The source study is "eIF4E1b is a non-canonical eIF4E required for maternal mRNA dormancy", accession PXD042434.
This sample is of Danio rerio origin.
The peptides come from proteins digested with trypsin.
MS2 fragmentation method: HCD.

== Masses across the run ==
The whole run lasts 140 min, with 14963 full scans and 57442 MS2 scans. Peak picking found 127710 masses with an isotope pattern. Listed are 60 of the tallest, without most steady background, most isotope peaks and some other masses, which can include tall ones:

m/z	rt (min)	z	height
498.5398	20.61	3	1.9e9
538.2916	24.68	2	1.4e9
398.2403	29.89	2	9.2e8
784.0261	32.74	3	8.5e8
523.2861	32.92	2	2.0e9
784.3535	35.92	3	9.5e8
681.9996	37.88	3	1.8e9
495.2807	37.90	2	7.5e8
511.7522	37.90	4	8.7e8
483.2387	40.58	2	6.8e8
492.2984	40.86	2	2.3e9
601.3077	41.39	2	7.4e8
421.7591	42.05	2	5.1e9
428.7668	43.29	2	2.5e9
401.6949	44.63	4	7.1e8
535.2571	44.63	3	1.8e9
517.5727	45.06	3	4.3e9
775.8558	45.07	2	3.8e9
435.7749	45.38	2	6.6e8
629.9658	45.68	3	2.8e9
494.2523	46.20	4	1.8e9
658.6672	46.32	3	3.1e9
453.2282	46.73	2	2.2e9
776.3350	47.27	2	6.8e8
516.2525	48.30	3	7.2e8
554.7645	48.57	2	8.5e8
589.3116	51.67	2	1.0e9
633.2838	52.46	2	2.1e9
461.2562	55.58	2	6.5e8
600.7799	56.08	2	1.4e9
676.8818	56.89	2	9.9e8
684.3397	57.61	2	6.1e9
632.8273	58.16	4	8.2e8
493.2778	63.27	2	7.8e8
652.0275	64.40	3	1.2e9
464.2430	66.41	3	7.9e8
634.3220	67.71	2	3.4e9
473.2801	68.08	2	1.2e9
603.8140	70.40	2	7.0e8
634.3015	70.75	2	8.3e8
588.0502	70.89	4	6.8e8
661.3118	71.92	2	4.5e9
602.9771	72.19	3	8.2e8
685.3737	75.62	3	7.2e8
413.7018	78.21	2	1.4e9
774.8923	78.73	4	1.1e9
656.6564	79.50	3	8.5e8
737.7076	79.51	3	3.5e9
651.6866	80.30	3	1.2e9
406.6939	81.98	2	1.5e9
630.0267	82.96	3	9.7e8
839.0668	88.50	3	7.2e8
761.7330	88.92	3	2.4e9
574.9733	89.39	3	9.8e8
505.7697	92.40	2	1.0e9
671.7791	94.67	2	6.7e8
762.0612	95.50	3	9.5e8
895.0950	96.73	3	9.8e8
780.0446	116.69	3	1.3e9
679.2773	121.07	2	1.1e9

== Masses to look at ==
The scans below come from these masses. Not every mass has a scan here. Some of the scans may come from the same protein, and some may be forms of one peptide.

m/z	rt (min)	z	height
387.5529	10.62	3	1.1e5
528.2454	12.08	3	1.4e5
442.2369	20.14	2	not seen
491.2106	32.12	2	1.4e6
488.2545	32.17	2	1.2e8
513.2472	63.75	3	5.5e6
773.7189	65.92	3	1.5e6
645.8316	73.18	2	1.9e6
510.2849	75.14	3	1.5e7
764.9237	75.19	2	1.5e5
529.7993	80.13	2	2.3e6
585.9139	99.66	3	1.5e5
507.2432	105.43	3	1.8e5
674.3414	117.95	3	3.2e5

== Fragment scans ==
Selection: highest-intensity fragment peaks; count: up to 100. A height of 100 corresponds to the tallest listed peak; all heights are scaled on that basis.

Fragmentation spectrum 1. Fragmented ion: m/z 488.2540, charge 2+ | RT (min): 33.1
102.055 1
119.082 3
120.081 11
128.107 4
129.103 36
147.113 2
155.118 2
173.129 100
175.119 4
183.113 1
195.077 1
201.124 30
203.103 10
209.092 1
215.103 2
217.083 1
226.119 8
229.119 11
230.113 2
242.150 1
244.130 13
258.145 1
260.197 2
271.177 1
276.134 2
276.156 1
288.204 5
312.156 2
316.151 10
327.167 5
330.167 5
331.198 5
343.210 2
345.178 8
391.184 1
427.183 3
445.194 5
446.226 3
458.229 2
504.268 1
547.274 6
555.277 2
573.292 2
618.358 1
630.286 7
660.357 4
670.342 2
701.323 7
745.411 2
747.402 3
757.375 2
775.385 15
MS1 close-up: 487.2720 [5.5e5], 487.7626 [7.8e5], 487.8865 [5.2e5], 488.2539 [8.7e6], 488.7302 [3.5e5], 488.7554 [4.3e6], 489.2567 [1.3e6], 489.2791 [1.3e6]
Possible peptides:
#1 LSDIGVEDK	likely
Fragment matches:
* 102.055 = imm. E
* 129.103 = y1-H2O
* 147.113 = y1
* 173.129 = a2
* 183.113 = b2-H2O
* 201.124 = b2
* 229.119 = DI internal
* 244.130 = y2-H2O
* 316.151 = b3
* 391.184 = y3
* 547.274 = y5
* 660.357 = y6
* 757.375 = y7-H2O
* 775.385 = y7

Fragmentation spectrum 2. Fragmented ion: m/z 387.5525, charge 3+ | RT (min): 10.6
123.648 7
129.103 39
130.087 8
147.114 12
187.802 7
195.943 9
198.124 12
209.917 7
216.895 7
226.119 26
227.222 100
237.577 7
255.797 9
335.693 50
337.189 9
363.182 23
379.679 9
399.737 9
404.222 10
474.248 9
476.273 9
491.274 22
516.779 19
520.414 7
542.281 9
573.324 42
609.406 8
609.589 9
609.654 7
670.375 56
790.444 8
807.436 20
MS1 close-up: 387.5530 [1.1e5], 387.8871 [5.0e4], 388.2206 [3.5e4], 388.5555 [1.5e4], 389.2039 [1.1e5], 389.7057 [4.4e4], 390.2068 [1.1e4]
Possible peptides:
#1 KPQHPPLSEK	near certain
Fragment matches:
* 129.103 = y1-H2O
* 130.087 = y1-NH3
* 147.114 = y1
* 198.124 = PQ-CO internal
* 226.119 = PQ internal
* 335.693 = y6++
* 337.189 = b3-NH3
* 363.182 = y3
* 399.737 = b7++
* 404.222 = y7++
* 474.248 = b4-NH3
* 476.273 = y4
* 491.274 = b4
* 516.779 = y9++
* 573.324 = y5
* 670.375 = y6
* 807.436 = y7

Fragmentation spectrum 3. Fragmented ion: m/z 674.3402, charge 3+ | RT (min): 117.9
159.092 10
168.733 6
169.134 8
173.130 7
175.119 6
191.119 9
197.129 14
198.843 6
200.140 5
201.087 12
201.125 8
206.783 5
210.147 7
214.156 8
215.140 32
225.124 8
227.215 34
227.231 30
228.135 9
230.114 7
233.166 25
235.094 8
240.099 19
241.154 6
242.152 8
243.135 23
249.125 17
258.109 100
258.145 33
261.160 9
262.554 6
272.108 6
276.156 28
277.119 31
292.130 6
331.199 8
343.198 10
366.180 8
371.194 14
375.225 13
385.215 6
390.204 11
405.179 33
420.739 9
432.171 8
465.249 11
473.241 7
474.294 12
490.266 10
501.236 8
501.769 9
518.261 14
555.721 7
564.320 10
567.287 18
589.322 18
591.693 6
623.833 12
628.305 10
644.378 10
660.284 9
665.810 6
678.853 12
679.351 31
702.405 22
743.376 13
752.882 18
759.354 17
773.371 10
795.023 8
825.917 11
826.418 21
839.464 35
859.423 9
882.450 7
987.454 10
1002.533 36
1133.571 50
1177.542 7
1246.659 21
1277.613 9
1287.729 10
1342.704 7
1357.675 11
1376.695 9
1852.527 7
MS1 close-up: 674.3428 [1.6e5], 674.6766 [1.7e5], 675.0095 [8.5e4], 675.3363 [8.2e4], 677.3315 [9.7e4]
Possible peptides:
#1 GAELFEQIMYHLDVVEK	near certain
Fragment matches:
* 201.087 = AE internal
* 214.156 = QI-CO internal
* 215.140 = EL-CO internal
* 225.124 = EL-H2O internal
* 230.114 = a3
* 233.166 = LF-CO internal
* 240.099 = b3-H2O
* 242.152 = QI internal
* 243.135 = EL internal
* 249.125 = FE-CO internal
* 258.109 = b3
* 258.145 = y2-H2O
* 261.160 = LF internal
* 276.156 = y2
* 277.119 = FE internal
* 343.198 = a4
* 366.180 = HLD internal
* 371.194 = b4
* 375.225 = y3
* 390.204 = ELF internal
* 405.179 = FEQ internal
* 432.171 = MYH internal
* 465.249 = HLDV internal
* 474.294 = y4
* 490.266 = a5
* 501.769 = y8++
* 518.261 = b5
* 567.287 = y9++
* 589.322 = y5
* 623.833 = y10++
* 678.853 = y11-H2O++
* 679.351 = y11-NH3++
* 702.405 = y6
* 743.376 = y12-H2O++
* 825.917 = y13++
* 826.418 = y13++ 13C
* 839.464 = y7
* 882.450 = y14++
* 1002.533 = y8
* 1133.571 = y9
* 1246.659 = y10
* 1357.675 = y11-NH3

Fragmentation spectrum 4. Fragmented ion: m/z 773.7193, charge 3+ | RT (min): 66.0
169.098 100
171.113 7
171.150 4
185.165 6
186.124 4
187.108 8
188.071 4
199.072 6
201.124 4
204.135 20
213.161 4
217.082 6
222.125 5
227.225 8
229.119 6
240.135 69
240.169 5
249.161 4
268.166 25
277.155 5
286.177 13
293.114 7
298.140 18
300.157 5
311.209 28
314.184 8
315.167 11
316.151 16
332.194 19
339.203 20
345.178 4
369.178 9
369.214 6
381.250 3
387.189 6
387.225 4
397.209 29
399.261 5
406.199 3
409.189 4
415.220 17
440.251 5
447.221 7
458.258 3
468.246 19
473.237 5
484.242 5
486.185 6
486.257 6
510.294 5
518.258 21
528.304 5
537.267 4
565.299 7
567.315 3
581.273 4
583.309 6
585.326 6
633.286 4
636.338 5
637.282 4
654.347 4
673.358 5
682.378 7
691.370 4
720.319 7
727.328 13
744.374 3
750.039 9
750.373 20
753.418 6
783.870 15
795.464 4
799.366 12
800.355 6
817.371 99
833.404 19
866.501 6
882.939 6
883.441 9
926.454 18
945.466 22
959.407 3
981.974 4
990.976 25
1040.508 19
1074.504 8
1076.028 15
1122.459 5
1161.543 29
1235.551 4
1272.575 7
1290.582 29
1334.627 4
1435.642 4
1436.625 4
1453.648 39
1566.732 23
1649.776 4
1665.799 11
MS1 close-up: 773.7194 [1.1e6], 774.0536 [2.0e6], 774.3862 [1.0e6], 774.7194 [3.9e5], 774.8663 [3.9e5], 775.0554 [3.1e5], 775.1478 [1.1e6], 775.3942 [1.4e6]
Possible peptides:
#1 APAVESVVLYESEKPSDADQGK	near certain
Fragment matches:
* 169.098 = b2
* 171.113 = AV internal
* 185.165 = VL-CO internal
* 186.124 = y2-H2O
* 187.108 = y2-NH3
* 199.072 = ES-H2O internal
* 201.124 = VE-CO internal
* 204.135 = y2
* 213.161 = VL internal
* 217.082 = ES internal
* 222.125 = b3-H2O
* 229.119 = VE internal
* 240.135 = b3
* 249.161 = LY-CO internal
* 268.166 = PAV internal
* 277.155 = LY internal
* 286.177 = SVV internal
* 293.114 = YE internal
* 298.140 = VES-H2O internal
* 300.157 = AVE internal
* 311.209 = a4
* 314.184 = y3-H2O
* 315.167 = y3-NH3
* 316.151 = VES internal
* 332.194 = y3
* 339.203 = b4
* 345.178 = SEK internal
* 387.189 = AVES internal
* 397.209 = PAVE internal
* 399.261 = SVVL internal
* 406.199 = LYE internal
* 409.189 = y8++
* 415.220 = VESV internal
* 440.251 = a5
* 447.221 = y4
* 468.246 = b5
* 473.237 = y9++
* 484.242 = PAVES internal
* 486.185 = PSDAD internal
* 518.258 = y5
* 537.267 = b6-H2O
* 581.273 = y11++
* 583.309 = PAVESV internal
* 633.286 = y6
* 636.338 = b7-H2O
* 637.282 = y12-NH3++
* 654.347 = b7
* 720.319 = y7
* 727.328 = y13++
* 750.039 = y21+++
* 750.373 = y21+++ 13C
* 753.418 = b8
* 783.870 = y14++
* 799.366 = y8-H2O
* 817.371 = y8
* 833.404 = y15++
* 866.501 = b9
* 882.939 = y16++
* 883.441 = y16++ 13C
* 926.454 = y17++
* 945.466 = y9
* 981.974 = y18-H2O++
* 990.976 = y18++
* 1040.508 = y19++
* 1074.504 = y10
* 1076.028 = y20++
* 1161.543 = y11
* 1272.575 = y12-H2O
* 1290.582 = y12
* 1435.642 = y13-H2O
* 1436.625 = y13-NH3
* 1453.648 = y13
* 1566.732 = y14
* 1665.799 = y15

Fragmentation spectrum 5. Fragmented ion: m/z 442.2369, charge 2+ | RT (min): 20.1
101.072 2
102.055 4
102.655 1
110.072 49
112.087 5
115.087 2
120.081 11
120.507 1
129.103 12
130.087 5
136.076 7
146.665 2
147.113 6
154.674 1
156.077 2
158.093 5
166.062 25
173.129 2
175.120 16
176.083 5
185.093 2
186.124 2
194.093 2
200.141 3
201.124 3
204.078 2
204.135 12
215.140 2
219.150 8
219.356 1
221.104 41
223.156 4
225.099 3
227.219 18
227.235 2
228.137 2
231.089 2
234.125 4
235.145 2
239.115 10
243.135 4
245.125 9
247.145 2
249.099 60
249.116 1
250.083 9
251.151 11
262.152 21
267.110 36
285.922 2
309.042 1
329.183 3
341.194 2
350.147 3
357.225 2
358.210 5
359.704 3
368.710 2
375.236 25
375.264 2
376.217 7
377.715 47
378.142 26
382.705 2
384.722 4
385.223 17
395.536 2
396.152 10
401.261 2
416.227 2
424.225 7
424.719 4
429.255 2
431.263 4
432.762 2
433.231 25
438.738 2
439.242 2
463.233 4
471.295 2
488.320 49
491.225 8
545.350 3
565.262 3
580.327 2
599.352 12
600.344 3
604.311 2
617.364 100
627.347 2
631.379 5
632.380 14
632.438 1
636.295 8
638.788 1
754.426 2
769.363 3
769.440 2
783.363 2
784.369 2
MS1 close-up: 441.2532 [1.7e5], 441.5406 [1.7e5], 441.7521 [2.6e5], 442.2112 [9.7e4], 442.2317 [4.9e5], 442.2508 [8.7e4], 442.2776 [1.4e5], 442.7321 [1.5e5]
Possible peptides:
#1 EHELLSR	toss-up
#2 EHEIISR	toss-up
Fragment matches (first sequence):
* 102.055 = a1
* 110.072 = imm. H
* 112.087 = imm. R-NH3
* 158.093 = y1-NH3
* 173.129 = LS-CO internal
* 175.120 = y1
* 201.124 = LS internal
* 215.140 = EL-CO internal
* 239.115 = a2
* 243.135 = EL internal
* 245.125 = y2-NH3
* 249.099 = b2-H2O
* 262.152 = y2
* 267.110 = b2
* 357.225 = y3-H2O
* 358.210 = y3-NH3
* 368.710 = y6-H2O++
* 375.236 = y3
* 377.715 = y6++
* 378.142 = b3-H2O
* 396.152 = b3
* 433.231 = precursor-H2O++
* 471.295 = y4-NH3
* 488.320 = y4
* 491.225 = b4-H2O
* 599.352 = y5-H2O
* 604.311 = b5-H2O
* 617.364 = y5
* 754.426 = y6

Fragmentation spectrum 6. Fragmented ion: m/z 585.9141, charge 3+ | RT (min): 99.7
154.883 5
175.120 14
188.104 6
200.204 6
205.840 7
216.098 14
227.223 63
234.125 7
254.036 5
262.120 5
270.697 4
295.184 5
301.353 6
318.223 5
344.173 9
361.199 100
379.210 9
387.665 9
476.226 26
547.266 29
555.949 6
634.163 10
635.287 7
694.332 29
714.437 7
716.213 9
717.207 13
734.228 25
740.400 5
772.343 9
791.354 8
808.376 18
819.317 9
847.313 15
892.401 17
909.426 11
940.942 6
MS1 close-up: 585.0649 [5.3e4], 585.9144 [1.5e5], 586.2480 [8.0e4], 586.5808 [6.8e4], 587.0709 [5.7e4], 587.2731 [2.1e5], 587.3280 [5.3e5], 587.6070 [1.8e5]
Possible peptides:
#1 QLHC[+45.9877]C[+45.9877]GITNFADWR	very likely
Fragment matches:
* 175.120 = y1
* 188.104 = TN-CO internal
* 216.098 = TN internal
* 234.125 = NF-CO internal
* 262.120 = NF internal
* 344.173 = y2-NH3
* 361.199 = y2
* 379.210 = b3
* 476.226 = y3
* 547.266 = y4
* 694.332 = y5
* 716.213 = b6-H2O
* 717.207 = b6-NH3
* 734.228 = b6
* 791.354 = y6-NH3
* 808.376 = y6
* 819.317 = a7
* 847.313 = b7
* 892.401 = y7-NH3
* 909.426 = y7

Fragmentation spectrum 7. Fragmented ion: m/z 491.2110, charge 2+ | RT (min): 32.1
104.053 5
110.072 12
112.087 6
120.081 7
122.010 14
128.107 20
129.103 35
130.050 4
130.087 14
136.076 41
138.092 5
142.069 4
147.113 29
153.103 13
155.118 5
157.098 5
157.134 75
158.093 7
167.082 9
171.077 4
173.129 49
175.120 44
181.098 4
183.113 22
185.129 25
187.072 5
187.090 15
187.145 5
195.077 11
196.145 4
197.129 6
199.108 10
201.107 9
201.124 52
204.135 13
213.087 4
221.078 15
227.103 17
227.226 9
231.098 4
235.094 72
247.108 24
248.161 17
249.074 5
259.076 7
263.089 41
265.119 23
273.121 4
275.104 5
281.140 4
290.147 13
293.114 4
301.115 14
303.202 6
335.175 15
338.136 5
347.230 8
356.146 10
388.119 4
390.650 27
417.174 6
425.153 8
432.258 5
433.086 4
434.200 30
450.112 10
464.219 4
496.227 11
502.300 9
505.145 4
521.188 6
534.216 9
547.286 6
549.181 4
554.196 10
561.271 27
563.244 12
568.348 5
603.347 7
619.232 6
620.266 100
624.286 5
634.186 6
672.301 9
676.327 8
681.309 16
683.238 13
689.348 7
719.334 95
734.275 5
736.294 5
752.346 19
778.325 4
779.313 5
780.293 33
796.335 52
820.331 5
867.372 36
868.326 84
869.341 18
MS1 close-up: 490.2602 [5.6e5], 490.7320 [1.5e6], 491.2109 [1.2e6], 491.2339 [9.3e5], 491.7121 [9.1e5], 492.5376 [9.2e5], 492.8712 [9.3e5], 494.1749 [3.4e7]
Possible peptides:
#1 IC[+45.9877]VGESGDR	very likely
Fragment matches:
* 112.087 = imm. R-NH3
* 158.093 = y1-NH3
* 175.120 = y1
* 235.094 = a2
* 263.089 = b2
* 273.121 = y2-NH3
* 290.147 = y2
* 417.174 = y4-NH3
* 434.200 = y4
* 563.244 = y5
* 620.266 = y6
* 719.334 = y7
* 868.326 = y8

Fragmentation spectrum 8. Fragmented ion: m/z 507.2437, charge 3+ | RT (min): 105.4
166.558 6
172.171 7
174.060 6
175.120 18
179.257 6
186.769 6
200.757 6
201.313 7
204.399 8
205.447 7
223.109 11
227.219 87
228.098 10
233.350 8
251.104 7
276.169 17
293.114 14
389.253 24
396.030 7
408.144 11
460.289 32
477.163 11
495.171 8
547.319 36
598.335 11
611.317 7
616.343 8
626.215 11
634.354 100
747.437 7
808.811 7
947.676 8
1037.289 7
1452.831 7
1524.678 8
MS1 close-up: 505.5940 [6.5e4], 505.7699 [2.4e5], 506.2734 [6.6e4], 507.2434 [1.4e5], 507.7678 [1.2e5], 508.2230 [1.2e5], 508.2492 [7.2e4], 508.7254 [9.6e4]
Possible peptides:
#1 MSYEDFLSSAITR	near certain
Fragment matches:
* 175.120 = y1
* 223.109 = SY-CO internal
* 251.104 = SY internal
* 276.169 = y2
* 293.114 = YE internal
* 389.253 = y3
* 408.144 = YED internal
* 460.289 = y4
* 495.171 = SYED internal
* 547.319 = y5
* 616.343 = y6-H2O
* 626.215 = b5
* 634.354 = y6
* 747.437 = y7

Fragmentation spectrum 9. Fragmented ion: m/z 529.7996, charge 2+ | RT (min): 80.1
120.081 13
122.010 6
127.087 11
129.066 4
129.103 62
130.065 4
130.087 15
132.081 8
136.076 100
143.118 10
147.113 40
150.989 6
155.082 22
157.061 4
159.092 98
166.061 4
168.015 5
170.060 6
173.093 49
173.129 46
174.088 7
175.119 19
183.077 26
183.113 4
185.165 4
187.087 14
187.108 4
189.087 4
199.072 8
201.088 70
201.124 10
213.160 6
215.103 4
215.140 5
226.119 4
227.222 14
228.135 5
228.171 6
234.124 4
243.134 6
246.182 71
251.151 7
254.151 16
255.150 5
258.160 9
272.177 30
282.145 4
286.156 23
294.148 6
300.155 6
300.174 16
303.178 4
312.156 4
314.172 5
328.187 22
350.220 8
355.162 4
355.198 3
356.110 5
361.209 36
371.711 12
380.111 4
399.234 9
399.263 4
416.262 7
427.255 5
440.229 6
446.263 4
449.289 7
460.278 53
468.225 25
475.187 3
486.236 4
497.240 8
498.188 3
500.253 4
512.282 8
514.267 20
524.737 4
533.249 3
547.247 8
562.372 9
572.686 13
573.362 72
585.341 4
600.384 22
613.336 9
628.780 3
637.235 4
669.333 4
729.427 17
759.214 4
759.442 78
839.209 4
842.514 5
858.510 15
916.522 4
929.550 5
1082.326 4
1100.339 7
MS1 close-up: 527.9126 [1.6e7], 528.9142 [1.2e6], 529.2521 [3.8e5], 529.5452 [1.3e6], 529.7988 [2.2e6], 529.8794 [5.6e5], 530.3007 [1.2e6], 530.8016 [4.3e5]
Possible peptides:
#1 EAVWIVDVK	near certain
Fragment matches:
* 129.103 = y1-H2O
* 130.087 = y1-NH3
* 147.113 = y1
* 159.092 = imm. W
* 173.093 = a2
* 183.077 = b2-H2O
* 185.165 = IV-CO internal
* 187.108 = VD-CO internal
* 201.088 = b2
* 213.160 = IV internal
* 215.103 = VD internal
* 228.171 = y2-H2O
* 246.182 = y2
* 258.160 = VW-CO internal
* 272.177 = WI-CO internal
* 282.145 = b3-H2O
* 286.156 = VW internal
* 300.155 = b3
* 300.174 = WI internal
* 314.172 = VDV internal
* 328.187 = IVD internal
* 361.209 = y3
* 371.711 = y6-NH3++
* 427.255 = IVDV internal
* 460.278 = y4
* 468.225 = b4-H2O
* 486.236 = b4
* 514.267 = WIVD internal
* 573.362 = y5
* 759.442 = y6
* 858.510 = y7
* 929.550 = y8

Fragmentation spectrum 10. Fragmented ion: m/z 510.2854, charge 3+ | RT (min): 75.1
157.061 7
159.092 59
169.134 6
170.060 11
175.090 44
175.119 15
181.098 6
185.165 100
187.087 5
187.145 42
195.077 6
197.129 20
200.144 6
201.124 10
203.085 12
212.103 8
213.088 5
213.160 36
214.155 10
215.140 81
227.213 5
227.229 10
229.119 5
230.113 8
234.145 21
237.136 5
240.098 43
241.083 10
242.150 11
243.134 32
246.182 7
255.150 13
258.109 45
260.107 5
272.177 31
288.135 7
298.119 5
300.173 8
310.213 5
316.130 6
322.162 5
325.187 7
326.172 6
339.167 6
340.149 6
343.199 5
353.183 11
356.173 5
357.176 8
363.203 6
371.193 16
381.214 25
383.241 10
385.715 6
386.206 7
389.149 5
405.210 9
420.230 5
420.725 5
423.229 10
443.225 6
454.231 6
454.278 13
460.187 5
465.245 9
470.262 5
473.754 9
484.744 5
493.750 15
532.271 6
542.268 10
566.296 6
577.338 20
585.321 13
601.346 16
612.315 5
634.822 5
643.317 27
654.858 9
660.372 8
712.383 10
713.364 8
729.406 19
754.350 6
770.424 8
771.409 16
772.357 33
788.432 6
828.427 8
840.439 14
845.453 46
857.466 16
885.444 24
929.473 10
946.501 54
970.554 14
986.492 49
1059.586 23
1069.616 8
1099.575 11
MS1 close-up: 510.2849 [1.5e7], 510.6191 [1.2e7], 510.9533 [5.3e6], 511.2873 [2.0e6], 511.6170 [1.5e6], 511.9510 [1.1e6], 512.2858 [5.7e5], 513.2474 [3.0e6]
Possible peptides:
#1 VLEQLTGQT[Dehydrated]PVFSK	very likely
Fragment matches:
* 185.165 = a2
* 213.160 = b2
* 234.145 = y2
* 325.187 = QLT-H2O internal
* 343.199 = QLT internal
* 353.183 = LEQ-H2O internal
* 363.203 = y3-H2O
* 371.193 = LEQ internal
* 381.214 = y3
* 385.715 = y7-H2O++
* 386.206 = y7-NH3++
* 423.229 = y8++
* 465.245 = y9-NH3++
* 470.262 = b4
* 473.754 = y9++
* 577.338 = y5
* 585.321 = y11-H2O++
* 660.372 = y6
* 770.424 = y7-H2O
* 771.409 = y7-NH3
* 788.432 = y7
* 828.427 = y8-NH3
* 845.453 = y8
* 929.473 = y9-NH3
* 946.501 = y9
* 1059.586 = y10

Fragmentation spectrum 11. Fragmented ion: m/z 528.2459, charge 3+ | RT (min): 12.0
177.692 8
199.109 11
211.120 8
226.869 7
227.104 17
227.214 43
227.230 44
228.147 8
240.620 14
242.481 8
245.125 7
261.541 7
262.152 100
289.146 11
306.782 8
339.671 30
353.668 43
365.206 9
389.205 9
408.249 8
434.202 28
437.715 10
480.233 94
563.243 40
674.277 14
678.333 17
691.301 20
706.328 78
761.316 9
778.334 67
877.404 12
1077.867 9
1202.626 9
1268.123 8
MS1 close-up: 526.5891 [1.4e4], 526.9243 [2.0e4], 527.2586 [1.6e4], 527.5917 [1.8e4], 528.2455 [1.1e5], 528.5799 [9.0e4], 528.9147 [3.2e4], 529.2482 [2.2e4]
Possible peptides:
#1 ARHDPEVSQEGDSR	near certain
Fragment matches:
* 199.109 = PE-CO internal
* 211.120 = b2-NH3
* 227.104 = PE internal
* 228.147 = b2
* 240.620 = b4++
* 245.125 = y2-NH3
* 262.152 = y2
* 289.146 = b5++
* 353.668 = b6++
* 365.206 = b3
* 434.202 = y4
* 437.715 = b8-H2O++
* 480.233 = b4
* 563.243 = y5
* 674.277 = y6-NH3
* 678.333 = a6
* 691.301 = y6
* 706.328 = b6
* 778.334 = y7
* 877.404 = y8

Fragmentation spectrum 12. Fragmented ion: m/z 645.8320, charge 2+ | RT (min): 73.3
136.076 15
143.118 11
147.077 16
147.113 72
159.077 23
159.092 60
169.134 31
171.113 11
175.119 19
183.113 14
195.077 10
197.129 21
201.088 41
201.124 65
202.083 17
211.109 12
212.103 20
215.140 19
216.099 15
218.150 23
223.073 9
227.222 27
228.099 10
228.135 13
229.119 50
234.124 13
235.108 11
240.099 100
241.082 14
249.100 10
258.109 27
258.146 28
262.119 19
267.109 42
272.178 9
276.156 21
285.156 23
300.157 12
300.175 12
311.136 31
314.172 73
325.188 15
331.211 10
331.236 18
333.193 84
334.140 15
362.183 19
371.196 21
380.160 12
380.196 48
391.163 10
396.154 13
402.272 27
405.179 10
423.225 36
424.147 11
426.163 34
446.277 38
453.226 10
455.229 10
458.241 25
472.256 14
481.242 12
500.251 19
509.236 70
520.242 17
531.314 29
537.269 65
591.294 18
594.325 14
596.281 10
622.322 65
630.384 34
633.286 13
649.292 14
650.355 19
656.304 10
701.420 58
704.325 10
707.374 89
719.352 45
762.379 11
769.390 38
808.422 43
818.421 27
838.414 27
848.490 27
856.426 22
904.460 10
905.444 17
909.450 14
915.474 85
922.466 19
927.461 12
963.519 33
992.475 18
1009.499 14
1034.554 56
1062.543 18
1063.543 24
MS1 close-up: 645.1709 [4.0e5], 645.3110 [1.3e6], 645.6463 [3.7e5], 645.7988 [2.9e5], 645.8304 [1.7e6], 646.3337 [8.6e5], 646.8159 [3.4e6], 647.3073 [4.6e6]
Possible peptides:
#1 EVFPVQMEGVR	very likely
Fragment matches:
* 175.119 = y1
* 201.124 = a2
* 211.109 = b2-H2O
* 229.119 = b2
* 331.211 = y3
* 455.229 = b4-H2O
* 458.241 = y8++
* 591.294 = y5
* 719.352 = y6
* 818.421 = y7
* 915.474 = y8
* 1062.543 = y9
* 1063.543 = y9 13C
Probably co-isolated: LEHELFSASNTGINFEK/3 at m/z 645.99, with y1 147.113, y2 276.156, b3 380.196, y3 423.225, b4 509.236, y4 537.269, b5 622.322, y5 650.355, y6 707.374, b6 769.390, y7 808.422, b7 856.426, y8 922.466, b8 927.461, y9 1009.499

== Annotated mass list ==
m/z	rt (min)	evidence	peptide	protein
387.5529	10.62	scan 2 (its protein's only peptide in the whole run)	KPQHPPLSEK	lpxn (rests on one peptide)
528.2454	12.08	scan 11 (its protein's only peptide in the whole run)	ARHDPEVSQEGDSR	eya3 (rests on one peptide)
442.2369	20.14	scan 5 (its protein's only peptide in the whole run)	EHELLSR (I or L uncertain)	slc9a7 (rests on one peptide)
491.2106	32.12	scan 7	IC[+45.9877]VGESGDR	rpl11
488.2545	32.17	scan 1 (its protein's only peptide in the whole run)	LSDIGVEDK (uncertain)	znf503, if the peptide is right (rests on one peptide)
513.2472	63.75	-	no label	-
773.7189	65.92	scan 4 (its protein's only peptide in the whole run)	APAVESVVLYESEKPSDADQGK	mrpl32 (rests on one peptide)
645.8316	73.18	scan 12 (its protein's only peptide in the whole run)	EVFPVQMEGVR	tomm40 (rests on one peptide)
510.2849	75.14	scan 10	VLEQLTGQT[Dehydrated]PVFSK	rpl11
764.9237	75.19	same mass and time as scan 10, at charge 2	VLEQLTGQT[Dehydrated]PVFSK	rpl11
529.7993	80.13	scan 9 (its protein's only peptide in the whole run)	EAVWIVDVK	scp2b (rests on one peptide)
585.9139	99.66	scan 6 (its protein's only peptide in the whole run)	QLHC[+45.9877]C[+45.9877]GITNFADWR	tspan3a (rests on one peptide)
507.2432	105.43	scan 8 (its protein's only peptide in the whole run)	MSYEDFLSSAITR	pef1 (rests on one peptide)
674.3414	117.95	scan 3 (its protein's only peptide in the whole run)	GAELFEQIMYHLDVVEK	epb41l5 (rests on one peptide)

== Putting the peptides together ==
- Scans 7 and 10: 2 peptides of Large ribosomal subunit protein uL5 (rpl11, Q6IQI6). These scans cover residues 24-32 and 39-52 of its 178 residues.